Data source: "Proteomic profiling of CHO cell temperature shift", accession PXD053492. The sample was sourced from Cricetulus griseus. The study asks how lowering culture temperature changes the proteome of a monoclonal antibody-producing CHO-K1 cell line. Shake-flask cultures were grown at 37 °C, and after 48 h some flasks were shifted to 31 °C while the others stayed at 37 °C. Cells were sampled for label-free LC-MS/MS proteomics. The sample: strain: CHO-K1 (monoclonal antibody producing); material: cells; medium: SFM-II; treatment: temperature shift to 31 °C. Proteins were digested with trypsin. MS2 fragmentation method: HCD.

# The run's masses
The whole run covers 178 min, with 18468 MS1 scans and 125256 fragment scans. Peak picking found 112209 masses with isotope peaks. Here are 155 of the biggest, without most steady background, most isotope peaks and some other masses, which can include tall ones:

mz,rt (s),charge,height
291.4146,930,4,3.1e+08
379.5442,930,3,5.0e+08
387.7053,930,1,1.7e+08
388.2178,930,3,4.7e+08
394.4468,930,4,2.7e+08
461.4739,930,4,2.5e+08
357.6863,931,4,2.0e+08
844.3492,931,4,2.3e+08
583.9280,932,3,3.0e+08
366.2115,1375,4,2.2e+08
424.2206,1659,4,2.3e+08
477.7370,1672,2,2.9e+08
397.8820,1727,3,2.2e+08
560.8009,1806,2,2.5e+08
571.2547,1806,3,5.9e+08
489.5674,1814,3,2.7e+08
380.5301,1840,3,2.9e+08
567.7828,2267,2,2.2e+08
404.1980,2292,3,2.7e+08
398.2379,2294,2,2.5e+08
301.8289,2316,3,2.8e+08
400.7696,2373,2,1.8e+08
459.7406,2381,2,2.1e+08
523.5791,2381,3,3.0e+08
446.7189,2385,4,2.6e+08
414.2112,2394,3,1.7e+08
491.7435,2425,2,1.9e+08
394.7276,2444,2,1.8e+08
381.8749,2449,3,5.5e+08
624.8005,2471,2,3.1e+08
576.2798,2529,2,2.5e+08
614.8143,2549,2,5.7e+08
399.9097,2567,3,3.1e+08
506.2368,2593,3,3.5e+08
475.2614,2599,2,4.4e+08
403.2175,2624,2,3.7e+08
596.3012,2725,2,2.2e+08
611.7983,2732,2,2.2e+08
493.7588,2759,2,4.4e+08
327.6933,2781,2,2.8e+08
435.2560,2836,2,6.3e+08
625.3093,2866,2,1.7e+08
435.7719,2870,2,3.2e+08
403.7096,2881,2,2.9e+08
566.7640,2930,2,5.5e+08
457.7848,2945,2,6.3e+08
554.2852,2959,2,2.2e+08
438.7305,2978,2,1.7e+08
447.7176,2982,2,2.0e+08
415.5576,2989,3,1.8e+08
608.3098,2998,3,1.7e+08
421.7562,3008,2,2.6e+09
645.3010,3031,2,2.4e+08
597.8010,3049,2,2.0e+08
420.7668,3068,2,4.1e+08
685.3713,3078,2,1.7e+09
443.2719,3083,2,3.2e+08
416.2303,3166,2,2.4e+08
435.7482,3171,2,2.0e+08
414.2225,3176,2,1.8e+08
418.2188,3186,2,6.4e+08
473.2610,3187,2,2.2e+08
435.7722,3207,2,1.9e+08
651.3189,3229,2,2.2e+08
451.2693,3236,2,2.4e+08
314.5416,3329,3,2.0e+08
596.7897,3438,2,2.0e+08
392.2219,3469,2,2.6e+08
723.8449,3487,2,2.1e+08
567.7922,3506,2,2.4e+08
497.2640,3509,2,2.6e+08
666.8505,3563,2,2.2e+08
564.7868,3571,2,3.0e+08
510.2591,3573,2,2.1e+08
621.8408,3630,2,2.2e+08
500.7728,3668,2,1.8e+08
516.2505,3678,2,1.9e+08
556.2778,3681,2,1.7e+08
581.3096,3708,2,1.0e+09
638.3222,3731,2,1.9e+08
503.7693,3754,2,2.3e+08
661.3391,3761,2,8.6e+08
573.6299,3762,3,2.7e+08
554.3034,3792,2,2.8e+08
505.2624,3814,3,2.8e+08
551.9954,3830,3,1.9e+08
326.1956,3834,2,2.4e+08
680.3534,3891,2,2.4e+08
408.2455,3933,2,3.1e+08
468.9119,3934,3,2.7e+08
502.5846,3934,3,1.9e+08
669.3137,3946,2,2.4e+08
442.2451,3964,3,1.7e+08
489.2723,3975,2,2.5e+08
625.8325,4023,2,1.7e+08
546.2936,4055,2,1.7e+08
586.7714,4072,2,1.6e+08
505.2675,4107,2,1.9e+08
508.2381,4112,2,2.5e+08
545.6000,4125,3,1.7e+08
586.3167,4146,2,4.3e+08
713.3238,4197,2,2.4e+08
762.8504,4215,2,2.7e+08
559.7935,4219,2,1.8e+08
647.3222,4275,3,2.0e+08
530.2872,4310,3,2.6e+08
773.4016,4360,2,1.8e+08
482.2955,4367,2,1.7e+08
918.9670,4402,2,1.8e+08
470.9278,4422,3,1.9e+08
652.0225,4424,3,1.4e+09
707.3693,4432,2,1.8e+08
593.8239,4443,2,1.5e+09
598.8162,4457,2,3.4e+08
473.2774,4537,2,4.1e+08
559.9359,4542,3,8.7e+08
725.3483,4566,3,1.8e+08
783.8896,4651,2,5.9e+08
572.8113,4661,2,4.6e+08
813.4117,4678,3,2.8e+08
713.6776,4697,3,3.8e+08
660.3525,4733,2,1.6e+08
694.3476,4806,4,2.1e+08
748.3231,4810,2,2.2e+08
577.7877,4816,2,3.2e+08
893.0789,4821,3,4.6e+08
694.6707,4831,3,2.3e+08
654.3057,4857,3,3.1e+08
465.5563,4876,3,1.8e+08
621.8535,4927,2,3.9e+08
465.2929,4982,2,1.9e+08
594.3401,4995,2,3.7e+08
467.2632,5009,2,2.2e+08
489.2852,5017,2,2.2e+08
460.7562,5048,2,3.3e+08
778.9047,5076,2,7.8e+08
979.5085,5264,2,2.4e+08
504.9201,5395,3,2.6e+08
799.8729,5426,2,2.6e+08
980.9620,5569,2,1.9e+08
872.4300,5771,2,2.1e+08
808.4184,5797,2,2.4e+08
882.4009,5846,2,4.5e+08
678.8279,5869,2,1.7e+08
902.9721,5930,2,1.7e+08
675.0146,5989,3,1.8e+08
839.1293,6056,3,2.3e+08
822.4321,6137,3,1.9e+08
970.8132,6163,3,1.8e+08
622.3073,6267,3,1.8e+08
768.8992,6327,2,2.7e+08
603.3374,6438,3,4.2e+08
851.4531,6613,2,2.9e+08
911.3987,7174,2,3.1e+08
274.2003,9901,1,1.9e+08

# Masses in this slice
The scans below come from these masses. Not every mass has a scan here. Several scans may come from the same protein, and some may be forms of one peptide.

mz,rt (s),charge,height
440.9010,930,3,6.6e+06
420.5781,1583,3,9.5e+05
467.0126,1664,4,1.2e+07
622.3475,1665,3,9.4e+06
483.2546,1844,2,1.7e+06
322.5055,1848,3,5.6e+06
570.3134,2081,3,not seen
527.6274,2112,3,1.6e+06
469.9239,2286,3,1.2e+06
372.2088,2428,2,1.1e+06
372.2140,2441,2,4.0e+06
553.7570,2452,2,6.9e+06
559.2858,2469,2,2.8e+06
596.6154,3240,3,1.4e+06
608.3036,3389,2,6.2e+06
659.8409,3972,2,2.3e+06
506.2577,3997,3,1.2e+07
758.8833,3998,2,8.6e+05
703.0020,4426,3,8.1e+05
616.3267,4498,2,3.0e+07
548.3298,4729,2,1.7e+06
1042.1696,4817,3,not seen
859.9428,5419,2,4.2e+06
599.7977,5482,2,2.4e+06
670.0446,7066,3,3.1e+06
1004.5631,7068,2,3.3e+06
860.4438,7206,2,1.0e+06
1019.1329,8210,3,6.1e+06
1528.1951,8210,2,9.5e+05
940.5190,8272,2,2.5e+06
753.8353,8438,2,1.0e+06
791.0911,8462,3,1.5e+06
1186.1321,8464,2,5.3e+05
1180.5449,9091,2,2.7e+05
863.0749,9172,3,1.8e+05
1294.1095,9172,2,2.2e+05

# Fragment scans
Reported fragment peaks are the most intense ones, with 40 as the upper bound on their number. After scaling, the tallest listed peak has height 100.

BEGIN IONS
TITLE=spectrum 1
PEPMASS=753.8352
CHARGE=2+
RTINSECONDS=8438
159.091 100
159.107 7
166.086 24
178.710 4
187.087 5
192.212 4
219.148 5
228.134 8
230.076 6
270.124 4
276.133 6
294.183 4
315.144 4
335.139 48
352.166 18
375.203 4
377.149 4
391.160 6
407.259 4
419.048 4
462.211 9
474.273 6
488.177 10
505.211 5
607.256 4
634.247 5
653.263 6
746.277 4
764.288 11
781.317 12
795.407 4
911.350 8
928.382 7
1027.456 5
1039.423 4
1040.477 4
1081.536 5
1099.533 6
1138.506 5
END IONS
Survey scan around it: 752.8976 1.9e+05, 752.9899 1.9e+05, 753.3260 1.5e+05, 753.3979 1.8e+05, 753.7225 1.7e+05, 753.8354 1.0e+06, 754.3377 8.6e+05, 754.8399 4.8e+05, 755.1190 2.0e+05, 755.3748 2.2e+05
First choice: FQDNFEFVQWF
Estimated confidence: 0.99
From: Microtubule-associated protein RP/EB family member 1 (Mapre1, G3HE84)
Fragment annotation:
m/z 159.09: immonium W
m/z 166.09: y1
m/z 228.13: int VQ
m/z 230.08: int DN
m/z 276.13: b2
m/z 315.14: int QW
m/z 352.17: y2
m/z 375.20: int FVQ
m/z 391.16: b3
m/z 462.21: y3-H2O
m/z 488.18: b4-NH3
m/z 764.29: b6-NH3
m/z 781.32: b6
m/z 911.35: b7-NH3
m/z 928.38: b7
m/z 1027.46: b8

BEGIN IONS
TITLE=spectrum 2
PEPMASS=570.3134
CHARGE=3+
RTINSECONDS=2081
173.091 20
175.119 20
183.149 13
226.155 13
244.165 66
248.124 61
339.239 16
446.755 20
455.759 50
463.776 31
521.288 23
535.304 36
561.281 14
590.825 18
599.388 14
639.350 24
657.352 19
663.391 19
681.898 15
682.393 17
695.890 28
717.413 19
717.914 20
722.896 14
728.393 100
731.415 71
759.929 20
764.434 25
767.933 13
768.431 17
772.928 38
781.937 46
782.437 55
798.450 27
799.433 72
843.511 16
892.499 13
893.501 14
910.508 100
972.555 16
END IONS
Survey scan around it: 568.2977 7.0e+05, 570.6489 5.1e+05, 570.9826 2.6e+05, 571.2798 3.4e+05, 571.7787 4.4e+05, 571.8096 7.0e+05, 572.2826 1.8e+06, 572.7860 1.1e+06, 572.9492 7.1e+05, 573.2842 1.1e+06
First choice: KPLSSGSAAPQRPIATQ
Estimated confidence: 0.99
From: Microtubule-associated protein RP/EB family member 1 (Mapre1, G3HE84)
Fragment annotation:
m/z 173.09: int AT
m/z 226.16: b2
m/z 248.12: y2
m/z 339.24: b3
m/z 446.76: y8-H2O++
m/z 455.76: y8++
m/z 590.83: b12++
m/z 639.35: b13++
m/z 657.35: b7
m/z 663.39: int PQRPIA
m/z 695.89: b14++
m/z 722.90: b15-NH3++
m/z 728.39: b8
m/z 731.42: b15++
m/z 772.93: b16-H2O++
m/z 781.94: b16++
m/z 782.44: b16++ M+1
m/z 799.43: b9
m/z 892.50: y8-H2O
m/z 893.50: y8-H2O M+1
m/z 910.51: y8

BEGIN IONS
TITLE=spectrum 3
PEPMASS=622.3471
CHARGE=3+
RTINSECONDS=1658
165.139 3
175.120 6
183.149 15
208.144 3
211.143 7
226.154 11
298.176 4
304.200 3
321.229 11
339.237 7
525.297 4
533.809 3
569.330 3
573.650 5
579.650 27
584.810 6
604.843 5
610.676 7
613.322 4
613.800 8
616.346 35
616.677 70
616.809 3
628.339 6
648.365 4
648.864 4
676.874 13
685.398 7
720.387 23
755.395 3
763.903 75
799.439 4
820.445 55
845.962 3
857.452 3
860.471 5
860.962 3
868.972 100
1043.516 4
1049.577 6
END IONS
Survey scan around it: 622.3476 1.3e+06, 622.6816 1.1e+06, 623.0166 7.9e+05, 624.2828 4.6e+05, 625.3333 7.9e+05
Against scan 2, this peptide measures about 156.10 Da heavier. Shared peaks include scan 2's b2, b3 and b9. Shifted by that mass, divided by the ion's charge: scan 2's y8++ to 533.81 (y9++ here).
First choice: KPLSSGSAAPQRPIATQR
Estimated confidence: 0.99
From: Microtubule-associated protein RP/EB family member 1 (Mapre1, G3HE84)
Fragment annotation:
m/z 175.12: y1
m/z 183.15: int PL-CO
m/z 208.14: b2-H2O
m/z 211.14: int PL
m/z 226.15: b2
m/z 298.18: int PLS
m/z 321.23: b3-H2O
m/z 339.24: b3
m/z 525.30: y9-NH3++
m/z 533.81: y9++
m/z 569.33: y10++
m/z 579.65: y17+++
m/z 604.84: y11++
m/z 616.35: parent-H2O+++
m/z 616.68: parent-NH3+++
m/z 648.37: y12++
m/z 648.86: y12++ M+1
m/z 676.87: y13++
m/z 685.40: y6
m/z 720.39: y14++
m/z 755.40: y15-NH3++
m/z 763.90: y15++
m/z 799.44: b9
m/z 820.45: y16++
m/z 845.96: b17++
m/z 868.97: y17++
m/z 1049.58: y9-NH3

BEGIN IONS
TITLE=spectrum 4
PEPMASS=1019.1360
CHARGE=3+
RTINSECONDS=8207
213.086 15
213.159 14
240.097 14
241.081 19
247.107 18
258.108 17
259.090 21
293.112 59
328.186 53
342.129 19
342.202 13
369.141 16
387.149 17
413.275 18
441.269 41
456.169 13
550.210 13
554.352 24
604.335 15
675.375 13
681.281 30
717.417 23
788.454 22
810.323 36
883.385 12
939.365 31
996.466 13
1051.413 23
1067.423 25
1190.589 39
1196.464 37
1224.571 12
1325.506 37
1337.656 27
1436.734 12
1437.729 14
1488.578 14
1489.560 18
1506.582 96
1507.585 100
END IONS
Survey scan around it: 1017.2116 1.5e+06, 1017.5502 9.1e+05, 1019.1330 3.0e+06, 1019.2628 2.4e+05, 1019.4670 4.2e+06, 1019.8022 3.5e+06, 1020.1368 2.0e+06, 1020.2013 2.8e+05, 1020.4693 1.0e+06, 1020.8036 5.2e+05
First choice: IVDILYATDEGFVIPDEGGPQEEQEEY
Estimated confidence: 0.90
From: Microtubule-associated protein RP/EB family member 1 (Mapre1, G3HE84)
Fragment annotation:
m/z 213.09: int PD
m/z 213.16: b2
m/z 240.10: int QE-H2O
m/z 241.08: int EE-H2O
m/z 258.11: int QE
m/z 259.09: int EE
m/z 293.11: y2-H2O
m/z 328.19: b3
m/z 342.13: int PDE
m/z 342.20: int DIL
m/z 369.14: int QEE-H2O
m/z 387.15: int QEE
m/z 413.28: a4
m/z 441.27: b4
m/z 456.17: int PDEGG
m/z 550.21: y4-H2O
m/z 554.35: b5
m/z 717.42: b6
m/z 788.45: b7
m/z 1051.41: y8
m/z 1190.59: b11
m/z 1337.66: b12
m/z 1436.73: b13
m/z 1437.73: b13 M+1
m/z 1488.58: y13-H2O
m/z 1489.56: y13-NH3
m/z 1506.58: y13
m/z 1507.59: y13 M+1

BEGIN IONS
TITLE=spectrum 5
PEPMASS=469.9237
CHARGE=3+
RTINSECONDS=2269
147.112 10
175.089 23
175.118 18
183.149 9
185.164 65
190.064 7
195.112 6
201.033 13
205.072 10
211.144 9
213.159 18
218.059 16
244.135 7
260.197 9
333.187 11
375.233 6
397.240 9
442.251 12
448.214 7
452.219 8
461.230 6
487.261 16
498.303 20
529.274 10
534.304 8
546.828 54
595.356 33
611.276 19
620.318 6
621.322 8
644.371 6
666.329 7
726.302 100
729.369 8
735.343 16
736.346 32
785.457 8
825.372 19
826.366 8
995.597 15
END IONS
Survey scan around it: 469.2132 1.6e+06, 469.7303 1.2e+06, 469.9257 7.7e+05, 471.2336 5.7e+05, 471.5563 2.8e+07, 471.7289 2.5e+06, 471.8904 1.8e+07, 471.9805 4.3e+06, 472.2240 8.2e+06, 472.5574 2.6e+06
First choice: GC(+57.02)PPPIAVKPASGR via the M+1 peak
Estimated confidence: 0.90
From: Tight junction protein 2 (LOC107976993, A0A8C2MZK3)
Fragment annotation:
m/z 175.12: y1
m/z 190.06: a2
m/z 218.06: b2
m/z 244.14: y5++
m/z 397.24: y12+++
m/z 487.26: y5
m/z 498.30: y10++
m/z 546.83: y11++
m/z 595.36: y12++
m/z 785.46: y8
m/z 995.60: y10

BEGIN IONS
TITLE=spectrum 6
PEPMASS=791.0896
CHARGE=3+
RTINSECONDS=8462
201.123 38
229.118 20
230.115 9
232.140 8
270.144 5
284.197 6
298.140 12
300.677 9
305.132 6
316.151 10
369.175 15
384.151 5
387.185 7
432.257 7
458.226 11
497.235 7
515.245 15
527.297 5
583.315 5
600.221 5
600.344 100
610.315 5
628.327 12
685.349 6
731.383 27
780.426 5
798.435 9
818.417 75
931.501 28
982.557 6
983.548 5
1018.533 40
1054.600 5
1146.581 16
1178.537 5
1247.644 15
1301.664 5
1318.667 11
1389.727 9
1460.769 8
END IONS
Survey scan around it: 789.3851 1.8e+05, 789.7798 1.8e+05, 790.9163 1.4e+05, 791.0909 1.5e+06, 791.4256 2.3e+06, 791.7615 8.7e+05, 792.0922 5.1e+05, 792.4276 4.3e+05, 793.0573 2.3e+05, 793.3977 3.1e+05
First choice: DLSAAGIGLLAAATQSLSMPASLGR
Estimated confidence: 0.99
From: Matrin-3 (Matr3, A0A8C2MN99)
Fragment annotation:
m/z 201.12: a2
m/z 229.12: b2
m/z 230.12: int TQ
m/z 232.14: y2
m/z 284.20: int IGL
m/z 298.14: b3-H2O
m/z 300.68: y6++
m/z 316.15: b3
m/z 369.18: b4-H2O
m/z 387.19: b4
m/z 432.26: y4
m/z 458.23: b5
m/z 497.24: b6-H2O
m/z 515.25: b6
m/z 583.32: y6-NH3
m/z 600.34: y6
m/z 610.32: b7-H2O
m/z 628.33: b7
m/z 685.35: b8
m/z 731.38: y7
m/z 780.43: b9-H2O
m/z 798.44: b9
m/z 818.42: y8
m/z 931.50: y9
m/z 982.56: b11
m/z 1018.53: y10
m/z 1146.58: y11
m/z 1247.64: y12
m/z 1301.66: y13-NH3
m/z 1318.67: y13
m/z 1389.73: y14
m/z 1460.77: y15

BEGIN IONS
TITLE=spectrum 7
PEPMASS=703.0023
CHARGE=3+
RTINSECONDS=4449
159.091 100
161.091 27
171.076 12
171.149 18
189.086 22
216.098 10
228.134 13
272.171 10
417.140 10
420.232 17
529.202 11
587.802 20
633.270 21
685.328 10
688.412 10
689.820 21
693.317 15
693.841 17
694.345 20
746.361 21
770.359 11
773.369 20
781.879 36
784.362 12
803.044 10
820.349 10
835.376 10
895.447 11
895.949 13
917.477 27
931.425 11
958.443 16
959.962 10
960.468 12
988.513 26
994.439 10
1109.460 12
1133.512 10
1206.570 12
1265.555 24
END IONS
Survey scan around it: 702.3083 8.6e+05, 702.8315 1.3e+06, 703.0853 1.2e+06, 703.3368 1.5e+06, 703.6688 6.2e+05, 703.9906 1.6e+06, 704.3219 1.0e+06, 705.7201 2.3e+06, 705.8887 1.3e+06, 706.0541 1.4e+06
First choice: TSENLALIGVDHSLQHDGSN
Estimated confidence: 0.90
From: Cyclin-T1 (Ccnt1, G3ILA5)
Fragment annotation:
m/z 161.09: a2
m/z 171.08: b2-H2O
m/z 189.09: b2
m/z 529.20: y5
m/z 633.27: y12++
m/z 689.82: y13++
m/z 746.36: y14++
m/z 773.37: y15-NH3++
m/z 781.88: y15++
m/z 895.45: y17++
m/z 895.95: y17++ M+1
m/z 959.96: y18++
m/z 960.47: y18++ M+1
m/z 994.44: y9
m/z 1109.46: y10
m/z 1265.56: y12

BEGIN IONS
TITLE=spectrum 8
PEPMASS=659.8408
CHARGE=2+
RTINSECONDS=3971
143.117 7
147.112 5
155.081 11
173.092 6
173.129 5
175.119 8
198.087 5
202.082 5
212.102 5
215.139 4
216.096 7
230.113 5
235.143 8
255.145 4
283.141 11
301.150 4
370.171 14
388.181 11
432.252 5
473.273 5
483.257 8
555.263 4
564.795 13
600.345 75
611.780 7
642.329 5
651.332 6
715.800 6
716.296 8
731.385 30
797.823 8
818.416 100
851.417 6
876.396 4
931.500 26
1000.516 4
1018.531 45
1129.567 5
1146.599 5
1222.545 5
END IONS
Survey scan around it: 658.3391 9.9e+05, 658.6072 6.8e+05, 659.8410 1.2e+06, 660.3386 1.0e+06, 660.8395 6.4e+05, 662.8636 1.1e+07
Compared with scan 6, this peptide measures about 1052.58 Da lighter. Recurring here: that scan's y4, y6, y7, y8, y9, y10 and y11.
First choice: ATQSLSMPASLGR
Estimated confidence: 0.99
From: Matrin-3 (Matr3, A0A8C2MN99)
Fragment annotation:
m/z 155.08: b2-H2O
m/z 173.09: b2
m/z 175.12: y1
m/z 198.09: int QS-H2O
m/z 212.10: int TQ-H2O
m/z 216.10: int QS
m/z 230.11: int TQ
m/z 283.14: b3-H2O
m/z 301.15: b3
m/z 370.17: b4-H2O
m/z 388.18: b4
m/z 432.25: y4
m/z 483.26: b5-H2O
m/z 564.80: y11-H2O++
m/z 600.35: y6
m/z 651.33: parent-NH3++
m/z 731.39: y7
m/z 818.42: y8
m/z 931.50: y9
m/z 1000.52: y10-H2O
m/z 1018.53: y10
m/z 1129.57: y11-NH3
m/z 1146.60: y11

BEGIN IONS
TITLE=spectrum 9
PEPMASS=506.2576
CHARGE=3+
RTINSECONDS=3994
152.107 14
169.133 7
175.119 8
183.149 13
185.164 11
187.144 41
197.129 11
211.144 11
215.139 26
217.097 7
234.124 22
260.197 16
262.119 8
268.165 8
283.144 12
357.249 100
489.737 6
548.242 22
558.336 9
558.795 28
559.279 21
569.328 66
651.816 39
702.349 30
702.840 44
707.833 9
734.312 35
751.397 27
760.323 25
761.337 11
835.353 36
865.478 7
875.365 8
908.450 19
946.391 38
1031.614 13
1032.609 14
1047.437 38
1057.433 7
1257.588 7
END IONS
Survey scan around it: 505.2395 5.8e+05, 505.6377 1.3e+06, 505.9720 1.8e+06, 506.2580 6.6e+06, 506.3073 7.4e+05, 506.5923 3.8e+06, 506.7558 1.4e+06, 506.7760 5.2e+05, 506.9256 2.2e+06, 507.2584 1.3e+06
First choice: LTADFREDPDPLK
Estimated confidence: 0.99
From: Aspartate aminotransferase (Got1, G3GZZ0)
Fragment annotation:
m/z 183.15: int PL-CO
m/z 187.14: a2
m/z 197.13: b2-H2O
m/z 211.14: int PL
m/z 215.14: b2
m/z 260.20: y2
m/z 268.17: b3-H2O
m/z 357.25: y3
m/z 548.24: int DFRE
m/z 558.80: y9++
m/z 569.33: y5
m/z 651.82: y11++
m/z 702.35: y12++
m/z 1257.59: b11

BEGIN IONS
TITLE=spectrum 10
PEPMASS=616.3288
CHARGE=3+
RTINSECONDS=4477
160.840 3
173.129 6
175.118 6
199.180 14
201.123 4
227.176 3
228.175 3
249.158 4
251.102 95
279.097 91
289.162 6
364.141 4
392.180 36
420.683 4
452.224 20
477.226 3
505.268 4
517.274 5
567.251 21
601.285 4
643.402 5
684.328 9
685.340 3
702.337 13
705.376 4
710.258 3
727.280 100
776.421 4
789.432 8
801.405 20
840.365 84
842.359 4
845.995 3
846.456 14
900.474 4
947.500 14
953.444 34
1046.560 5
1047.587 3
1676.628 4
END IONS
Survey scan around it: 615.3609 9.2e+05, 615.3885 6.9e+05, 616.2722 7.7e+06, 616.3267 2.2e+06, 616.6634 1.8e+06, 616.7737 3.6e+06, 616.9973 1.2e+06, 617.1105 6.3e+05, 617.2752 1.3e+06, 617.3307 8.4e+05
First choice: KQNTETVVTGSLDDLVK
Estimated confidence: 0.90
From: Superkiller complex protein 8 (H671_4g11830, A0A061I8X0)
Fragment annotation:
m/z 601.29: b5
m/z 684.33: b6-H2O
m/z 702.34: b6
m/z 789.43: y7
m/z 801.41: b7
m/z 846.46: y8
m/z 900.47: b8
m/z 947.50: y9
m/z 1046.56: y10

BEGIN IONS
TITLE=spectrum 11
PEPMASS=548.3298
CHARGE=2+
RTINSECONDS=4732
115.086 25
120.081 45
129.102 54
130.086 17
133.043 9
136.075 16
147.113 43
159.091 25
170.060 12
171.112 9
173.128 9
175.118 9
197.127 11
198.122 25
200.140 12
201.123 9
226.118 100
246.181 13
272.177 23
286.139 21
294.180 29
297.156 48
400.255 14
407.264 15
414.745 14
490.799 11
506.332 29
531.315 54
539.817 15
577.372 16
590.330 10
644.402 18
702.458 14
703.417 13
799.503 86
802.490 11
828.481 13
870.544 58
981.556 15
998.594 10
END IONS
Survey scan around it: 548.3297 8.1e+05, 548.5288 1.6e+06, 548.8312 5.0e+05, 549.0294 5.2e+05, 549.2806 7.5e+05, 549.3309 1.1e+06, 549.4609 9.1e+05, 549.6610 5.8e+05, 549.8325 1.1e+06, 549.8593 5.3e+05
First choice: PQAPPVLVFK
Estimated confidence: 0.99
From: Aspartate aminotransferase (Got1, G3GZZ0)
Fragment annotation:
m/z 120.08: immonium F
m/z 129.10: y1-H2O
m/z 130.09: y1-NH3
m/z 147.11: y1
m/z 197.13: int PV
m/z 198.12: a2
m/z 226.12: b2
m/z 294.18: y2
m/z 297.16: b3
m/z 400.26: y7++
m/z 407.26: int PPVL
m/z 506.33: y4
m/z 539.82: parent-NH3++
m/z 590.33: b6
m/z 702.46: y6
m/z 703.42: b7
m/z 799.50: y7
m/z 802.49: b8
m/z 870.54: y8
m/z 998.59: y9

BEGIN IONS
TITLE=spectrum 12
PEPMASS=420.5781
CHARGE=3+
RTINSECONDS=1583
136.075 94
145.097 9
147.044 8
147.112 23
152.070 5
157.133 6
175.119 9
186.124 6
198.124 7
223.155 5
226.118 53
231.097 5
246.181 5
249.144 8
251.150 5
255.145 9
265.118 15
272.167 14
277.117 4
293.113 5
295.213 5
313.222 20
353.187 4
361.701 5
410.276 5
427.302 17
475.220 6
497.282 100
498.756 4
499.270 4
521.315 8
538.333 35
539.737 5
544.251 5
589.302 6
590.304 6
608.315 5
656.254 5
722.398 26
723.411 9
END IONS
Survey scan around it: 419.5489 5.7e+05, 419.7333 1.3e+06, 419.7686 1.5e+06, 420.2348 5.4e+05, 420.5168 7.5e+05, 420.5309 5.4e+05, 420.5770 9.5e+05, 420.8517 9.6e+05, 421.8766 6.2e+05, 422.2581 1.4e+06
First choice: KALPQPQPQPR
Estimated confidence: 0.99
From: 2-aminoethanethiol dioxygenase (A0A8C2LD26)
Fragment annotation:
m/z 175.12: y1
m/z 198.12: int PQ-CO
m/z 226.12: int PQ
m/z 249.14: y4++
m/z 255.15: y2-NH3
m/z 272.17: y2
m/z 295.21: b3-H2O
m/z 313.22: b3
m/z 353.19: y6-NH3++
m/z 361.70: y6++
m/z 410.28: b4
m/z 497.28: y4
m/z 538.33: b5
m/z 608.32: y5-NH3
m/z 722.40: y6

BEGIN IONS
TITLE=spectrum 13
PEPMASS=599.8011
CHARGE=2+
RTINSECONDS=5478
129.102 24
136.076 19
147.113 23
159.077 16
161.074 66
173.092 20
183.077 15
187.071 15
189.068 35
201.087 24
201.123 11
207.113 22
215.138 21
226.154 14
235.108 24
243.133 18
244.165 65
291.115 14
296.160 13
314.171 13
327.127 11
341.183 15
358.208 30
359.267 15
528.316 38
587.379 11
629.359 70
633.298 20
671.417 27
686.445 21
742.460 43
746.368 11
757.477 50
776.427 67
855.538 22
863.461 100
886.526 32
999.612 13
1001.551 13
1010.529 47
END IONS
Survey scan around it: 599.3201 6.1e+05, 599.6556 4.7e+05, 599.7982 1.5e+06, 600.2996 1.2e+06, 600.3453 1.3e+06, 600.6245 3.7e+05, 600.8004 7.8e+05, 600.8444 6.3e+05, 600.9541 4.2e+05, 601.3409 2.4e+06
First choice: GMFSFTGLNPK
Estimated confidence: 0.99
From: Aspartate aminotransferase (Got1, G3GZZ0)
Fragment annotation:
m/z 129.10: y1-H2O
m/z 147.11: y1
m/z 159.08: int TG
m/z 161.07: a2
m/z 189.07: b2
m/z 207.11: int FS-CO
m/z 226.15: y2-H2O
m/z 235.11: int FS
m/z 244.17: y2
m/z 341.18: y3-NH3
m/z 358.21: y3
m/z 528.32: y5
m/z 629.36: y6
m/z 776.43: y7
m/z 863.46: y8
m/z 1010.53: y9

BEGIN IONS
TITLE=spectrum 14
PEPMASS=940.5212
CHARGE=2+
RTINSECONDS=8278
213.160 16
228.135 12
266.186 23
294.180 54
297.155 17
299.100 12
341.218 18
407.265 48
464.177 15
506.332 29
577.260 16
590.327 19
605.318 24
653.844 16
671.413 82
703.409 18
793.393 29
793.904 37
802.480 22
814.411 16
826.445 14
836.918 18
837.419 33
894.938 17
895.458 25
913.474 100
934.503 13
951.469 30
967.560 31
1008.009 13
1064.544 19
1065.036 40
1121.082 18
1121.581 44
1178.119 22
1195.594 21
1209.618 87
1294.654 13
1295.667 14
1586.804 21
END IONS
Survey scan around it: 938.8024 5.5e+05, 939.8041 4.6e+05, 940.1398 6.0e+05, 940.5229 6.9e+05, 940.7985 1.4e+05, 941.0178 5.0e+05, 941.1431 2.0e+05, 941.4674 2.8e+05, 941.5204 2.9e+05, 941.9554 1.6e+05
First choice: SPPSVFAQVPQAPPVLVF
Estimated confidence: 0.60
From: Aspartate aminotransferase (Got1, G3GZZ0), if the peptide is right
Fragment annotation:
m/z 294.18: int PPV
m/z 297.16: int PQA
m/z 407.27: int PPVL
m/z 506.33: int PPVLV
m/z 590.33: int PQAPPV
m/z 671.41: y6
m/z 814.41: b8
m/z 895.46: b9-H2O
m/z 913.47: b9
m/z 967.56: y9
m/z 1121.58: b11-NH3
m/z 1209.62: b12

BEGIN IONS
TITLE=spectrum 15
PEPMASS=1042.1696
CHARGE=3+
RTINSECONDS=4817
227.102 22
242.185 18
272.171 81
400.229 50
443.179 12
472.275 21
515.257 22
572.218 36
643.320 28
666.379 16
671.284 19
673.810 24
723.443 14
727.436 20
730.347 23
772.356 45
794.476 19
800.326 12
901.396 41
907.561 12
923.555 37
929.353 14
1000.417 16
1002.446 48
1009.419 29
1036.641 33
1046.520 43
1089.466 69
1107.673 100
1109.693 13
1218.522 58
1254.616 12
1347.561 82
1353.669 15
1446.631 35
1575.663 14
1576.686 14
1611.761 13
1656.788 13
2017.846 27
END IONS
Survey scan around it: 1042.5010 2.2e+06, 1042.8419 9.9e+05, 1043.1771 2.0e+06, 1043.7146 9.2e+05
First choice: SILKPSTPVLAPESEEVEESTEEQDGAPR
Estimated confidence: 0.99
From: Tight junction protein 2 (LOC107976993, A0A8C2MZK3)
Fragment annotation:
m/z 227.10: int PE
m/z 242.19: int LK
m/z 272.17: y2
m/z 400.23: y4
m/z 443.18: int PESE
m/z 515.26: y5
m/z 572.22: int PESEE
m/z 643.32: y6
m/z 671.28: int PESEEV
m/z 727.44: b7
m/z 772.36: y7
m/z 901.40: y8
m/z 923.56: b9
m/z 1000.42: y18-H2O++
m/z 1002.45: y9
m/z 1009.42: y18++
m/z 1036.64: b10
m/z 1089.47: y10
m/z 1107.67: b11
m/z 1218.52: y11
m/z 1347.56: y12
m/z 1446.63: y13
m/z 1575.66: y14
m/z 2017.85: y18

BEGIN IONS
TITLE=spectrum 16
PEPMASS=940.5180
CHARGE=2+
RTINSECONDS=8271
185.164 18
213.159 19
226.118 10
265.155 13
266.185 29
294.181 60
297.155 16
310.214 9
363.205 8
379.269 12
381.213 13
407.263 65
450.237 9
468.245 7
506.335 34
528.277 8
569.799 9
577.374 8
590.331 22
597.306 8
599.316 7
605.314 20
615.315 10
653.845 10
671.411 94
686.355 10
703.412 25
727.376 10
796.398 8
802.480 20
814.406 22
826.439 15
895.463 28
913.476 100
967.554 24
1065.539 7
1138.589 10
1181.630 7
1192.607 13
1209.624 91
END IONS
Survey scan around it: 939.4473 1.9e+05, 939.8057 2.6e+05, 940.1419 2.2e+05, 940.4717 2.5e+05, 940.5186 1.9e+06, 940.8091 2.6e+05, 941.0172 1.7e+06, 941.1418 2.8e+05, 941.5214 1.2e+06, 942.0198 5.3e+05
First choice: SPPSVFAQVPQAPPVLVF
Estimated confidence: 0.90
From: Aspartate aminotransferase (Got1, G3GZZ0)
Fragment annotation:
m/z 185.16: int VL-CO
m/z 213.16: int VL
m/z 226.12: int PQ
m/z 265.16: y2
m/z 294.18: int PPV
m/z 297.16: int PQA
m/z 310.21: int PVL
m/z 381.21: int PPSV
m/z 407.26: int PPVL
m/z 450.24: b5-H2O
m/z 468.25: b5
m/z 506.34: int PPVLV
m/z 528.28: int PPSVF
m/z 590.33: int PQAPPV
m/z 597.31: b6-H2O
m/z 599.32: int PPSVFA
m/z 615.32: b6
m/z 671.41: y6
m/z 686.36: b7
m/z 796.40: b8-H2O
m/z 814.41: b8
m/z 895.46: b9-H2O
m/z 913.48: b9
m/z 967.55: y9
m/z 1138.59: b11
m/z 1181.63: a12
m/z 1192.61: b12-NH3
m/z 1209.62: b12

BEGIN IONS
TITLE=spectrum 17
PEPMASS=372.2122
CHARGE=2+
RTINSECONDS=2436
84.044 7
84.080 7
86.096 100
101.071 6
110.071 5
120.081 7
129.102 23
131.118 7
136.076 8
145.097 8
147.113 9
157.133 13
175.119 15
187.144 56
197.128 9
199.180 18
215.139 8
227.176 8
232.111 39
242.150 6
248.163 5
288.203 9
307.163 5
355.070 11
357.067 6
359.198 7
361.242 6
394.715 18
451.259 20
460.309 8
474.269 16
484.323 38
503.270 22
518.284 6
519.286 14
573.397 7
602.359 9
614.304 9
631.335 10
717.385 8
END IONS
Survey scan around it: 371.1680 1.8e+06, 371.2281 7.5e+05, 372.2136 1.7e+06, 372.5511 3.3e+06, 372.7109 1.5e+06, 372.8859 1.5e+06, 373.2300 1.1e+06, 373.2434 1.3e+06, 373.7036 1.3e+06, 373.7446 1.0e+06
First choice: (-17.03)-QIAAVMK
Estimated confidence: 0.70
From: Aspartate aminotransferase (Got1, G3GZZ0), if the peptide is right
Fragment annotation:
m/z 84.04: a1
m/z 84.08: immonium K-NH3
m/z 86.10: immonium L/I
m/z 101.07: immonium Q
m/z 129.10: y1-H2O
m/z 147.11: y1
m/z 197.13: a2
m/z 242.15: int AAV
m/z 519.29: y5

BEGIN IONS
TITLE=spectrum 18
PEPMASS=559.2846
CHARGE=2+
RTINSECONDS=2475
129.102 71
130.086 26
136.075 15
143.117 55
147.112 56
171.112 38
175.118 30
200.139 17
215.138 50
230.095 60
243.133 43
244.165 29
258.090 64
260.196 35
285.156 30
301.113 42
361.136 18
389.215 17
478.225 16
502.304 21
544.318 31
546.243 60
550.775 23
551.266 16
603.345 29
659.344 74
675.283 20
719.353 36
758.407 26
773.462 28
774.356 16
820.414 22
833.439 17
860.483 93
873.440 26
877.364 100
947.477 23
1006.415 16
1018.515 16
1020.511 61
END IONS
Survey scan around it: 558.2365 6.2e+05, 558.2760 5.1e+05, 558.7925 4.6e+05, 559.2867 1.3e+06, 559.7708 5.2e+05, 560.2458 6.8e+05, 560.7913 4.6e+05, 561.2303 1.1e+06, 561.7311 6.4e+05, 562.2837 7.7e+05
First choice: PC(+57.02)SGLTGANLK
Estimated confidence: 0.90
Not ruled out: PC(+57.02)SGLTGANIK 0.05
From: G1 to S phase transition 1 (Gspt1, A0A8C2QF63)
Fragment annotation for the first candidate:
m/z 129.10: y1-H2O
m/z 130.09: y1-NH3
m/z 147.11: y1
m/z 230.10: a2
m/z 258.09: b2
m/z 260.20: y2
m/z 550.78: parent-NH3++
m/z 603.35: y6
m/z 860.48: y9
m/z 1020.51: y10

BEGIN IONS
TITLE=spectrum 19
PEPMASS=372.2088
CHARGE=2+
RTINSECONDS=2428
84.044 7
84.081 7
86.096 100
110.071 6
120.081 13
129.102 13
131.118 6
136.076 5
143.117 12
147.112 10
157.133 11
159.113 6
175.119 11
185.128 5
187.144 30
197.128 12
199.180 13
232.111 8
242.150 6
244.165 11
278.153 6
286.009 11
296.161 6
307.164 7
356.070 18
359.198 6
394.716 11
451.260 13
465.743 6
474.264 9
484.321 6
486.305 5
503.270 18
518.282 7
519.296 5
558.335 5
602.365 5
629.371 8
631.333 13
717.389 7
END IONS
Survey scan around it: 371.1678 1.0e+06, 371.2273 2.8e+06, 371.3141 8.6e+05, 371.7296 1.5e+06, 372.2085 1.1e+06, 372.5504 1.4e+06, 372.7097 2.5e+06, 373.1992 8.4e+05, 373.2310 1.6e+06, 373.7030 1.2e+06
First choice: (-17.03)-QIAAVMK
Estimated confidence: 0.99
From: Aspartate aminotransferase (Got1, G3GZZ0)
Fragment annotation:
m/z 84.04: a1
m/z 84.08: immonium K-NH3
m/z 86.10: immonium L/I
m/z 129.10: y1-H2O
m/z 147.11: y1
m/z 197.13: a2
m/z 242.15: int AAV
m/z 278.15: y2
m/z 296.16: b3
m/z 519.30: y5

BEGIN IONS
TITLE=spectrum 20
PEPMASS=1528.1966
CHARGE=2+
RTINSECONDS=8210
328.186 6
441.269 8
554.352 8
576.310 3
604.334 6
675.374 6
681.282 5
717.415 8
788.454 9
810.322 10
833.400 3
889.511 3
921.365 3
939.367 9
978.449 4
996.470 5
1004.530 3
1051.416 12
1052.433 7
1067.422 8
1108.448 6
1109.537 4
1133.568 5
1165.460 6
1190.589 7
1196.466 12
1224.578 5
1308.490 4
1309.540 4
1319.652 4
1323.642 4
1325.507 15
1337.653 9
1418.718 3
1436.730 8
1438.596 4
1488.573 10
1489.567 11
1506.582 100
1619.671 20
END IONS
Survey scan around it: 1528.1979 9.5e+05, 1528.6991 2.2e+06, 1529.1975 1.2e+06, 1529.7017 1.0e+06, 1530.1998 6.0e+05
The same neutral mass as scan 4, in a different charge state and at about the same time. Recurring here: scan 4's b5, b6, b7, b11, b12, b13, y8 and y13.
First choice: IVDILYATDEGFVIPDEGGPQEEQEEY
Estimated confidence: 0.99
From: Microtubule-associated protein RP/EB family member 1 (Mapre1, G3HE84)
Fragment annotation:
m/z 328.19: b3
m/z 441.27: b4
m/z 554.35: b5
m/z 717.42: b6
m/z 788.45: b7
m/z 1004.53: b9
m/z 1051.42: y8
m/z 1108.45: y9
m/z 1133.57: b10
m/z 1165.46: y10
m/z 1190.59: b11
m/z 1319.65: b12-H2O
m/z 1337.65: b12
m/z 1418.72: b13-H2O
m/z 1436.73: b13
m/z 1488.57: y13-H2O
m/z 1489.57: y13-NH3
m/z 1506.58: y13
m/z 1619.67: y14

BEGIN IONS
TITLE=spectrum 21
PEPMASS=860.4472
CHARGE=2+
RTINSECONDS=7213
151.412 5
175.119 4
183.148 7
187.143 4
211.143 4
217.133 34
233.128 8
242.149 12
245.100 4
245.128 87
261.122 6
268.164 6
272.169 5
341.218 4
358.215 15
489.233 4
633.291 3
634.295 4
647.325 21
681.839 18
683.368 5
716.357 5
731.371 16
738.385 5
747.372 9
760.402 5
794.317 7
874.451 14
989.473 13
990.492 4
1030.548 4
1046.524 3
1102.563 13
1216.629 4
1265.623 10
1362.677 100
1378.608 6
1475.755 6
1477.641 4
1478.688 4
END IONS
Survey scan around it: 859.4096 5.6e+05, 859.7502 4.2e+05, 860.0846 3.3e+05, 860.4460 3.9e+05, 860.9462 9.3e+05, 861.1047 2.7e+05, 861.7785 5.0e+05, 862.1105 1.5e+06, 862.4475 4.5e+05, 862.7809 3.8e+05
First choice: PFIPYLDNLPNFNR
Estimated confidence: 0.99
From: G1 to S phase transition 1 (Gspt1, A0A8C2QF63)
Fragment annotation:
m/z 175.12: y1
m/z 183.15: int IP-CO
m/z 211.14: int IP
m/z 217.13: a2
m/z 233.13: int PY-CO
m/z 245.13: b2
m/z 261.12: int PY
m/z 358.22: b3
m/z 489.23: int PYLD
m/z 647.33: y5
m/z 681.84: y11++
m/z 716.36: int PYLDNL
m/z 738.39: y12++
m/z 760.40: y6
m/z 874.45: y7
m/z 989.47: y8
m/z 1102.56: y9
m/z 1265.62: y10
m/z 1362.68: y11
m/z 1475.76: y12

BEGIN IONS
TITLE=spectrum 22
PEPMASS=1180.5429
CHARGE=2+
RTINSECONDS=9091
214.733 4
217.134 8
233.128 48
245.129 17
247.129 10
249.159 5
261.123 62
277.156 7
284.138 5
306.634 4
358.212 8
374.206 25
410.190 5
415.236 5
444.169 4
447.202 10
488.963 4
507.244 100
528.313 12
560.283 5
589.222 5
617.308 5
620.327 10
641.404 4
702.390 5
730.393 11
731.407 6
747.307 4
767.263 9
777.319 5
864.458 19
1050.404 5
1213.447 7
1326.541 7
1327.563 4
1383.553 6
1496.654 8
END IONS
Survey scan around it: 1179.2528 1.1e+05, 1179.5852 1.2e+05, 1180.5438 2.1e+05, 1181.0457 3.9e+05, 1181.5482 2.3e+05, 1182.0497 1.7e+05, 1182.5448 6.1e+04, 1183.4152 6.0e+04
First choice: EQSDFC(+57.02)PWYIGLPFIPYLD
Estimated confidence: 0.99
From: G1 to S phase transition 1 (Gspt1, A0A8C2QF63)
Fragment annotation:
m/z 217.13: int PF-CO
m/z 233.13: int PY-CO
m/z 245.13: int PF
m/z 247.13: y2
m/z 249.16: int YI-CO
m/z 261.12: int PY
m/z 277.16: int YI
m/z 284.14: int PW
m/z 358.21: int LPF
m/z 374.21: int IPY
m/z 410.19: y3
m/z 444.17: int C(+57.02)PW
m/z 447.20: int PWY
m/z 507.24: y4
m/z 560.28: int PWYI
m/z 589.22: b5-H2O
m/z 617.31: int PWYIG
m/z 620.33: y5
m/z 730.39: int PWYIGL
m/z 731.41: int PFIPYL
m/z 767.26: b6
m/z 864.46: y7
m/z 1050.40: b8
m/z 1213.45: b9
m/z 1326.54: b10
m/z 1383.55: b11
m/z 1496.65: b12

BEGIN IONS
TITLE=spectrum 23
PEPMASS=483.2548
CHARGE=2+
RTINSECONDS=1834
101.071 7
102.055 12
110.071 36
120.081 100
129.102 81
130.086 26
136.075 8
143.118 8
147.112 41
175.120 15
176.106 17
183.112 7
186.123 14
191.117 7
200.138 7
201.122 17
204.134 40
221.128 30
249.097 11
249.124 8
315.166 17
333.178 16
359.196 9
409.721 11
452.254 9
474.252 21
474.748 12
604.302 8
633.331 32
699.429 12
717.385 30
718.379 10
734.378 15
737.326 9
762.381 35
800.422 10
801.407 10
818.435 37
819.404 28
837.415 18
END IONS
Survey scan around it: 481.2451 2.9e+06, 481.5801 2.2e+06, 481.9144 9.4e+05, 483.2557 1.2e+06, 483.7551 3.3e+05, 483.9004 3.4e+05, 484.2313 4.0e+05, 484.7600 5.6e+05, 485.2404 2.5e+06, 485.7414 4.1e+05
First choice: FTLRDEGK
Estimated confidence: 0.99
From: G1 to S phase transition 1 (Gspt1, A0A8C2QF63)
Fragment annotation:
m/z 102.06: immonium E
m/z 120.08: immonium F
m/z 129.10: y1-H2O
m/z 130.09: y1-NH3
m/z 147.11: y1
m/z 186.12: y2-H2O
m/z 204.13: y2
m/z 221.13: a2
m/z 249.12: b2
m/z 315.17: y3-H2O
m/z 333.18: y3
m/z 359.20: y6++
m/z 409.72: y7++
m/z 474.25: parent-H2O++
m/z 474.75: parent-NH3++
m/z 604.30: y5
m/z 633.33: b5
m/z 717.39: y6
m/z 734.38: a6
m/z 762.38: b6
m/z 800.42: y7-H2O
m/z 801.41: y7-NH3
m/z 818.44: y7
m/z 819.40: b7

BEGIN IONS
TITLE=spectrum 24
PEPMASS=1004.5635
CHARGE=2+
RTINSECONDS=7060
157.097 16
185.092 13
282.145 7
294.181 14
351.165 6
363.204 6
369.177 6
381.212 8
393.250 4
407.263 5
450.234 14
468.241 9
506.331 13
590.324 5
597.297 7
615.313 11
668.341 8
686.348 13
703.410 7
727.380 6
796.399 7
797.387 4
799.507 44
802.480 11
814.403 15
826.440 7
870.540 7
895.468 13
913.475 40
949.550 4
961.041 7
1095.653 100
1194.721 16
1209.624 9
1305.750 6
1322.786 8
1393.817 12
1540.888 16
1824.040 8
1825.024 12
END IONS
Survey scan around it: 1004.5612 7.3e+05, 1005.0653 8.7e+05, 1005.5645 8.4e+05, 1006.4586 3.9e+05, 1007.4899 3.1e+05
Compared with scan 16, the neutral mass is about 128.09 Da heavier. Shared peaks include that scan's b5, b6, b7, b8, b9 and b12. Moved by the same mass: scan 16's y2 to 393.25 (y3 here), y6 to 799.51 (y7 here), y9 to 1095.65 (y10 here).
First choice: SPPSVFAQVPQAPPVLVFK
Estimated confidence: 0.99
From: Aspartate aminotransferase (Got1, G3GZZ0)
Fragment annotation:
m/z 157.10: a2
m/z 185.09: b2
m/z 282.15: b3
m/z 294.18: y2
m/z 351.17: b4-H2O
m/z 369.18: b4
m/z 381.21: int PPSV
m/z 393.25: y3
m/z 407.26: int PPVL
m/z 450.23: b5-H2O
m/z 468.24: b5
m/z 506.33: y4
m/z 590.32: int PQAPPV
m/z 597.30: b6-H2O
m/z 615.31: b6
m/z 668.34: b7-H2O
m/z 686.35: b7
m/z 796.40: b8-H2O
m/z 797.39: b8-NH3
m/z 799.51: y7
m/z 814.40: b8
m/z 870.54: y8
m/z 895.47: b9-H2O
m/z 913.48: b9
m/z 961.04: y18++
m/z 1095.65: y10
m/z 1194.72: y11
m/z 1209.62: b12
m/z 1305.75: y12-NH3
m/z 1322.79: y12
m/z 1393.82: y13
m/z 1540.89: y14
m/z 1824.04: y17

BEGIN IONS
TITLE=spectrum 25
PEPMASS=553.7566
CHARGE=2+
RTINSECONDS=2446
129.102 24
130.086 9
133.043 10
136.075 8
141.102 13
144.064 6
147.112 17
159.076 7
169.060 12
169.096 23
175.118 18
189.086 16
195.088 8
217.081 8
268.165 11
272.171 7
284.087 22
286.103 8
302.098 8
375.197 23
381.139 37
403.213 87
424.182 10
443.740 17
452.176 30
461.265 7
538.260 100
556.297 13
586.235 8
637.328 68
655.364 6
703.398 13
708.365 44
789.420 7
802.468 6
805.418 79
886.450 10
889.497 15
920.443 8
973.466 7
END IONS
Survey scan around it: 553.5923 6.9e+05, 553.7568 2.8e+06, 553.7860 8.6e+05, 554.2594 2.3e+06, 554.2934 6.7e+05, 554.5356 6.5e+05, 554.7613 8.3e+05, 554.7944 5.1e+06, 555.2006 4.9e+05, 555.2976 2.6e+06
First choice: EGDPAVYAER
Estimated confidence: 0.99
From: Testin (Tes, G3H9I6)
Fragment annotation:
m/z 136.08: immonium Y
m/z 141.10: int PA-CO
m/z 159.08: a2
m/z 169.06: b2-H2O
m/z 169.10: int PA
m/z 175.12: y1
m/z 268.17: int PAV
m/z 284.09: b3-H2O
m/z 302.10: b3
m/z 375.20: y3
m/z 381.14: b4-H2O
m/z 403.21: y7++
m/z 452.18: b5-H2O
m/z 538.26: y4
m/z 637.33: y5
m/z 708.37: y6
m/z 805.42: y7
m/z 920.44: y8

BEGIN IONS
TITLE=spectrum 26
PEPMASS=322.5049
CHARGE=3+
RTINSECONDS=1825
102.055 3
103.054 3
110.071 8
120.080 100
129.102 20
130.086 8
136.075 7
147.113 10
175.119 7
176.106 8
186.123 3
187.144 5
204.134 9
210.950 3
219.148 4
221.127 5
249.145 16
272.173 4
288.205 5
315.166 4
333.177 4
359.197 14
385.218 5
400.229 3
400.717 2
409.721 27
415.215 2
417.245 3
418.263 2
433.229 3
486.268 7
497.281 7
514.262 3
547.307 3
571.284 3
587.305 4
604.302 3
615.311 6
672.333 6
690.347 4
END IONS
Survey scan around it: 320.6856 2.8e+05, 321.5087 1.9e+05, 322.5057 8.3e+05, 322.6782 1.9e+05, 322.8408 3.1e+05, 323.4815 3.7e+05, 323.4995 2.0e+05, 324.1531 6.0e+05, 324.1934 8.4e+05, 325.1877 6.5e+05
The same neutral mass as scan 23, in a different charge state and at about the same time. Shared peaks include that scan's y1, y2, y3, y5, y6++ and y7++.
First choice: FTLRDEGK
Estimated confidence: 0.99
From: G1 to S phase transition 1 (Gspt1, A0A8C2QF63)
Fragment annotation:
m/z 102.06: immonium E
m/z 120.08: immonium F
m/z 129.10: y1-H2O
m/z 130.09: y1-NH3
m/z 147.11: y1
m/z 186.12: y2-H2O
m/z 204.13: y2
m/z 221.13: a2
m/z 315.17: y3-H2O
m/z 333.18: y3
m/z 359.20: y6++
m/z 385.22: int LRD
m/z 400.72: y7-H2O++
m/z 409.72: y7++
m/z 486.27: int TLRD
m/z 514.26: int LRDE
m/z 604.30: y5

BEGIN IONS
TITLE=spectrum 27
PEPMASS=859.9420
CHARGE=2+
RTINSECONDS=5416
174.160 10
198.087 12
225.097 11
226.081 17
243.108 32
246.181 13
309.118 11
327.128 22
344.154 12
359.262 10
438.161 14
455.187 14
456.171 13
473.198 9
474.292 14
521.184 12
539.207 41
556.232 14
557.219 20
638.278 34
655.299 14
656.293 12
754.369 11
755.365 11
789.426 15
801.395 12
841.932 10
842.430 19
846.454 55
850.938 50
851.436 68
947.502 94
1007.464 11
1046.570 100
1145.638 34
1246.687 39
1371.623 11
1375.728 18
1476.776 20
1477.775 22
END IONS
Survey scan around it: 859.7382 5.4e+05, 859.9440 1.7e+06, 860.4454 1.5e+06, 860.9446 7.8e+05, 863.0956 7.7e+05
Against scan 10, this peptide measures about 128.10 Da lighter. Recurring here: that scan's y7, y8, y9 and y10. Moved by the same mass: scan 10's b5 to 473.20 (b4 here).
First choice: QNTETVVTGSLDDLVK
Estimated confidence: 0.99
From: Superkiller complex protein 8 (H671_4g11830, A0A061I8X0)
Fragment annotation:
m/z 225.10: b2-H2O
m/z 226.08: b2-NH3
m/z 243.11: b2
m/z 246.18: y2
m/z 327.13: b3-NH3
m/z 344.15: b3
m/z 359.26: y3
m/z 455.19: b4-H2O
m/z 456.17: b4-NH3
m/z 473.20: b4
m/z 474.29: y4
m/z 556.23: b5-H2O
m/z 557.22: b5-NH3
m/z 655.30: b6-H2O
m/z 656.29: b6-NH3
m/z 754.37: b7-H2O
m/z 789.43: y7
m/z 846.45: y8
m/z 850.94: parent-H2O++
m/z 851.44: parent-NH3++
m/z 947.50: y9
m/z 1046.57: y10
m/z 1145.64: y11
m/z 1246.69: y12
m/z 1375.73: y13
m/z 1476.78: y14
m/z 1477.78: y14 M+1

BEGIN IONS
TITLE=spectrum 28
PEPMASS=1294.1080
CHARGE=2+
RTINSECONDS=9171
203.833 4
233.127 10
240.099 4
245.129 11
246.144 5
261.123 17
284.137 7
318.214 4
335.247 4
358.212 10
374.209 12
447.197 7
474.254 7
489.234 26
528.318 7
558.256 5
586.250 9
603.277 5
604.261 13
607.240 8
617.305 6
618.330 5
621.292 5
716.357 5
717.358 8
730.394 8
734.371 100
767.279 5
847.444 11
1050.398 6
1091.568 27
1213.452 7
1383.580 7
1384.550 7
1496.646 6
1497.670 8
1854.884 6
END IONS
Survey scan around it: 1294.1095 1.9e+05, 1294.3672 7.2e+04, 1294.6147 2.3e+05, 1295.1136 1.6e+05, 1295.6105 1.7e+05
Against scan 22, the neutral mass is about 227.13 Da heavier. Shared peaks include that scan's b6, b8, b9, b11 and b12. Shifted by that mass: scan 22's y2 to 474.25 (y4 here), y4 to 734.37 (y6 here), y5 to 847.44 (y7 here), y7 to 1091.57 (y9 here).
First choice: EQSDFC(+57.02)PWYIGLPFIPYLDNL
Estimated confidence: 0.99
From: G1 to S phase transition 1 (Gspt1, A0A8C2QF63)
Fragment annotation:
m/z 233.13: int PY-CO
m/z 240.10: b2-H2O
m/z 245.13: int PF
m/z 246.14: y2
m/z 261.12: int PY
m/z 284.14: int PW
m/z 358.21: int LPF
m/z 374.21: int IPY
m/z 474.25: y4
m/z 489.23: int PYLD
m/z 603.28: int PYLDN
m/z 607.24: b5
m/z 617.31: int PWYIG
m/z 618.33: int PFIPY
m/z 716.36: y6-H2O
m/z 717.36: y6-NH3
m/z 730.39: int PWYIGL
m/z 734.37: y6
m/z 767.28: b6
m/z 847.44: y7
m/z 1050.40: b8
m/z 1091.57: y9
m/z 1213.45: b9
m/z 1383.58: b11
m/z 1496.65: b12

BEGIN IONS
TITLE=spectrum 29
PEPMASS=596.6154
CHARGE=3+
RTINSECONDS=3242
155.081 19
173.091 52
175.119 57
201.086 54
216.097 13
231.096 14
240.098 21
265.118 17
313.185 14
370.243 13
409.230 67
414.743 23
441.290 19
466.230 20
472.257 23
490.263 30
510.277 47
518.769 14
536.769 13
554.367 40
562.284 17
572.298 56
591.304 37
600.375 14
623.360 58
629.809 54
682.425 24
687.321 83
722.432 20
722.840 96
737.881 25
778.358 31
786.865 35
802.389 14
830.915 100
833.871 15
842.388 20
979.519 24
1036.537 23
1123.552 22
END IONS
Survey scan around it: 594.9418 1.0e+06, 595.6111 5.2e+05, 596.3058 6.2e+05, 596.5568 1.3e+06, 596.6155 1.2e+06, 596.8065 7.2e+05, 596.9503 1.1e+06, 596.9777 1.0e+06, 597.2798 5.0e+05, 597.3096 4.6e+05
First choice: AEYTEASGPC(+57.02)VLTPHR
Estimated confidence: 0.99
From: 2-aminoethanethiol dioxygenase (A0A8C2LD26)
Fragment annotation:
m/z 173.09: a2
m/z 175.12: y1
m/z 201.09: b2
m/z 216.10: int ASG
m/z 409.23: y3
m/z 490.26: y8++
m/z 510.28: y4
m/z 518.77: y9++
m/z 562.28: y10++
m/z 623.36: y5
m/z 722.43: y6
m/z 979.52: y8
m/z 1036.54: y9
m/z 1123.55: y10

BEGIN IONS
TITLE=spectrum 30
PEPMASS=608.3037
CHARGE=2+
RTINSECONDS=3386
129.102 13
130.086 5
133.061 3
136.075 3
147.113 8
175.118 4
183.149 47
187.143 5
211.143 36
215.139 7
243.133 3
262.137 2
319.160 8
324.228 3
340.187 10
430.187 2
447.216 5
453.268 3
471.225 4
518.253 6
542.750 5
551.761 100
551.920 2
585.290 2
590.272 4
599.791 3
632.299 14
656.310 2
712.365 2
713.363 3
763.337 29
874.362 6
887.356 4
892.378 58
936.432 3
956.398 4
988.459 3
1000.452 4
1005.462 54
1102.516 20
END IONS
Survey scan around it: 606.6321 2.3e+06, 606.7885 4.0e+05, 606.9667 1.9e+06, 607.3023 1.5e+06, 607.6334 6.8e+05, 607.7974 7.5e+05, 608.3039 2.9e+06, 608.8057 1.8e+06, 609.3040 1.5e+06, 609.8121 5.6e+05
First choice: LPLEMNAQGDK
Estimated confidence: 0.99
From: Testin (Tes, G3H9I6)
Fragment annotation:
m/z 129.10: y1-H2O
m/z 130.09: y1-NH3
m/z 147.11: y1
m/z 183.15: a2
m/z 211.14: b2
m/z 215.14: int LE-CO
m/z 243.13: int LE
m/z 262.14: y2
m/z 319.16: y3
m/z 324.23: b3
m/z 340.19: int PLE
m/z 430.19: y4-NH3
m/z 447.22: y4
m/z 453.27: b4
m/z 471.23: int PLEM
m/z 518.25: y5
m/z 551.76: y10++
m/z 599.79: parent-NH3++
m/z 632.30: y6
m/z 763.34: y7
m/z 874.36: y8-H2O
m/z 892.38: y8
m/z 1005.46: y9
m/z 1102.52: y10

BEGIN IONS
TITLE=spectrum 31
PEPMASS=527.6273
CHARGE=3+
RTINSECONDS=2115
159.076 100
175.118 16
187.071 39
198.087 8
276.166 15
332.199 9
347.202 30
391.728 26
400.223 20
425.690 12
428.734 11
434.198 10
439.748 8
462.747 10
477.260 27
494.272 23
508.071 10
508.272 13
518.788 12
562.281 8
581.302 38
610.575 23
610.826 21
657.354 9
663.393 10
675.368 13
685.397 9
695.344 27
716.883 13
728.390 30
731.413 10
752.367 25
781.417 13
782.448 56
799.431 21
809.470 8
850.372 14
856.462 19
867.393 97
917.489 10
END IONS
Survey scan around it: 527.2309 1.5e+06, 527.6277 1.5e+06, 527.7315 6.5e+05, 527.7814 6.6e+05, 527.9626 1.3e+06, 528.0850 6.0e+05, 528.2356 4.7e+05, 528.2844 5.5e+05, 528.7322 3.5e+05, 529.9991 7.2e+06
Relative to scan 2, this peptide measures about 128.06 Da lighter. Shared peaks include that scan's b7, b8, b9 and b15++. Shifted by that mass, divided by the ion's charge: that scan's y8 to 782.45 (y7 here), y8++ to 391.73 (y7++ here).
First choice: KPLSSGSAAPQRPIAT
Estimated confidence: 0.90
From: Microtubule-associated protein RP/EB family member 1 (Mapre1, G3HE84)
Fragment annotation:
m/z 391.73: y7++
m/z 400.22: b9++
m/z 657.35: b7
m/z 663.39: int PQRPIA
m/z 685.40: y6
m/z 728.39: b8
m/z 731.41: b15++
m/z 781.42: b9-H2O
m/z 782.45: y7
m/z 799.43: b9

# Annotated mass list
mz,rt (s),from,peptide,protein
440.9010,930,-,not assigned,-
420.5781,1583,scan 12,KALPQPQPQPR,2-aminoethanethiol dioxygenase (A0A8C2LD26)
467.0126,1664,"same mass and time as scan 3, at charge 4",KPLSSGSAAPQRPIATQR,Mapre1
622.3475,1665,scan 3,KPLSSGSAAPQRPIATQR,Mapre1
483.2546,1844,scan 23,FTLRDEGK,Gspt1
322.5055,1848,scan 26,FTLRDEGK,Gspt1
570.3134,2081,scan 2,KPLSSGSAAPQRPIATQ,Mapre1
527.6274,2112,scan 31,KPLSSGSAAPQRPIAT,Mapre1
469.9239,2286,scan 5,GC(+57.02)PPPIAVKPASGR via the M+1 peak,Tight junction protein 2 (A0A8C2MZK3)
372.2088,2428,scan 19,(-17.03)-QIAAVMK,Got1
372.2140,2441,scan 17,(-17.03)-QIAAVMK (uncertain),"Got1, if the peptide is right"
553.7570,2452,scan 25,EGDPAVYAER,Tes
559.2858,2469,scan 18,PC(+57.02)SGLTGANLK,Gspt1
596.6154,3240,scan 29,AEYTEASGPC(+57.02)VLTPHR,2-aminoethanethiol dioxygenase (A0A8C2LD26)
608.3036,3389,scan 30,LPLEMNAQGDK,Tes
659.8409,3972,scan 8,ATQSLSMPASLGR,Matr3
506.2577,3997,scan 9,LTADFREDPDPLK,Got1
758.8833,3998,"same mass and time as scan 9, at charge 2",LTADFREDPDPLK,Got1
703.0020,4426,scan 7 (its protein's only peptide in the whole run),TSENLALIGVDHSLQHDGSN,Ccnt1 (rests on one peptide)
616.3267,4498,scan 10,KQNTETVVTGSLDDLVK,Superkiller complex protein 8 (A0A061I8X0)
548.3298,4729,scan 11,PQAPPVLVFK,Got1
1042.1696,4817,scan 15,SILKPSTPVLAPESEEVEESTEEQDGAPR,Tight junction protein 2 (A0A8C2MZK3)
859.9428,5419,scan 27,QNTETVVTGSLDDLVK,Superkiller complex protein 8 (A0A061I8X0)
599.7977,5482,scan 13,GMFSFTGLNPK,Got1
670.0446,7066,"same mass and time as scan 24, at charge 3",SPPSVFAQVPQAPPVLVFK,Got1
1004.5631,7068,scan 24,SPPSVFAQVPQAPPVLVFK,Got1
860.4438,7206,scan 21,PFIPYLDNLPNFNR,Gspt1
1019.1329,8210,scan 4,IVDILYATDEGFVIPDEGGPQEEQEEY,Mapre1
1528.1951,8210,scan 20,IVDILYATDEGFVIPDEGGPQEEQEEY,Mapre1
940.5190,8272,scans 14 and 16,SPPSVFAQVPQAPPVLVF,Got1
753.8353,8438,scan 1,FQDNFEFVQWF,Mapre1
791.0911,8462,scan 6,DLSAAGIGLLAAATQSLSMPASLGR,Matr3
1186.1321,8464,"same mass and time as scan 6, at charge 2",DLSAAGIGLLAAATQSLSMPASLGR,Matr3
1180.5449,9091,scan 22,EQSDFC(+57.02)PWYIGLPFIPYLD,Gspt1
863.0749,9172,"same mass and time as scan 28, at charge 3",EQSDFC(+57.02)PWYIGLPFIPYLDNL,Gspt1
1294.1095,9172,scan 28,EQSDFC(+57.02)PWYIGLPFIPYLDNL,Gspt1

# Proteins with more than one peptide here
- Scans 1, 2, 3, 4, 20 and 31: 5 peptides of Microtubule-associated protein RP/EB family member 1 (Mapre1, G3HE84). These scans cover residues 101-111, 151-168 and 242-268 of its 268 residues.
- Scans 5 and 15: 2 peptides of Tight junction protein 2 (LOC107976993, A0A8C2MZK3). These scans cover residues 1030-1072 of its 1184 residues.
- Scans 6 and 8: 2 peptides of Matrin-3 (Matr3, A0A8C2MN99). These scans cover residues 20-44 of its 847 residues.
- Scans 9, 11, 13, 16, 19 and 24: 6 peptides of Aspartate aminotransferase (Got1, G3GZZ0). These scans cover residues 2-33, 208-214 and 359-369 of its 413 residues. Scans 14 and 17 may belong here too.
- Scans 10 and 27: 2 peptides of Superkiller complex protein 8 (H671_4g11830, A0A061I8X0). These scans cover residues 68-84 of its 344 residues.
- Scans 12 and 29: 2 peptides of 2-aminoethanethiol dioxygenase (A0A8C2LD26). These scans cover residues 60-70 and 162-177 of its 258 residues.
- Scans 18, 21, 22, 23, 26 and 28: 5 peptides of G1 to S phase transition 1 (Gspt1, A0A8C2QF63). These scans cover residues 394-430 and 611-618 of its 633 residues.
- Scans 25 and 30: 2 peptides of Testin (Tes, G3H9I6). These scans cover residues 194-204 and 238-247 of its 414 residues.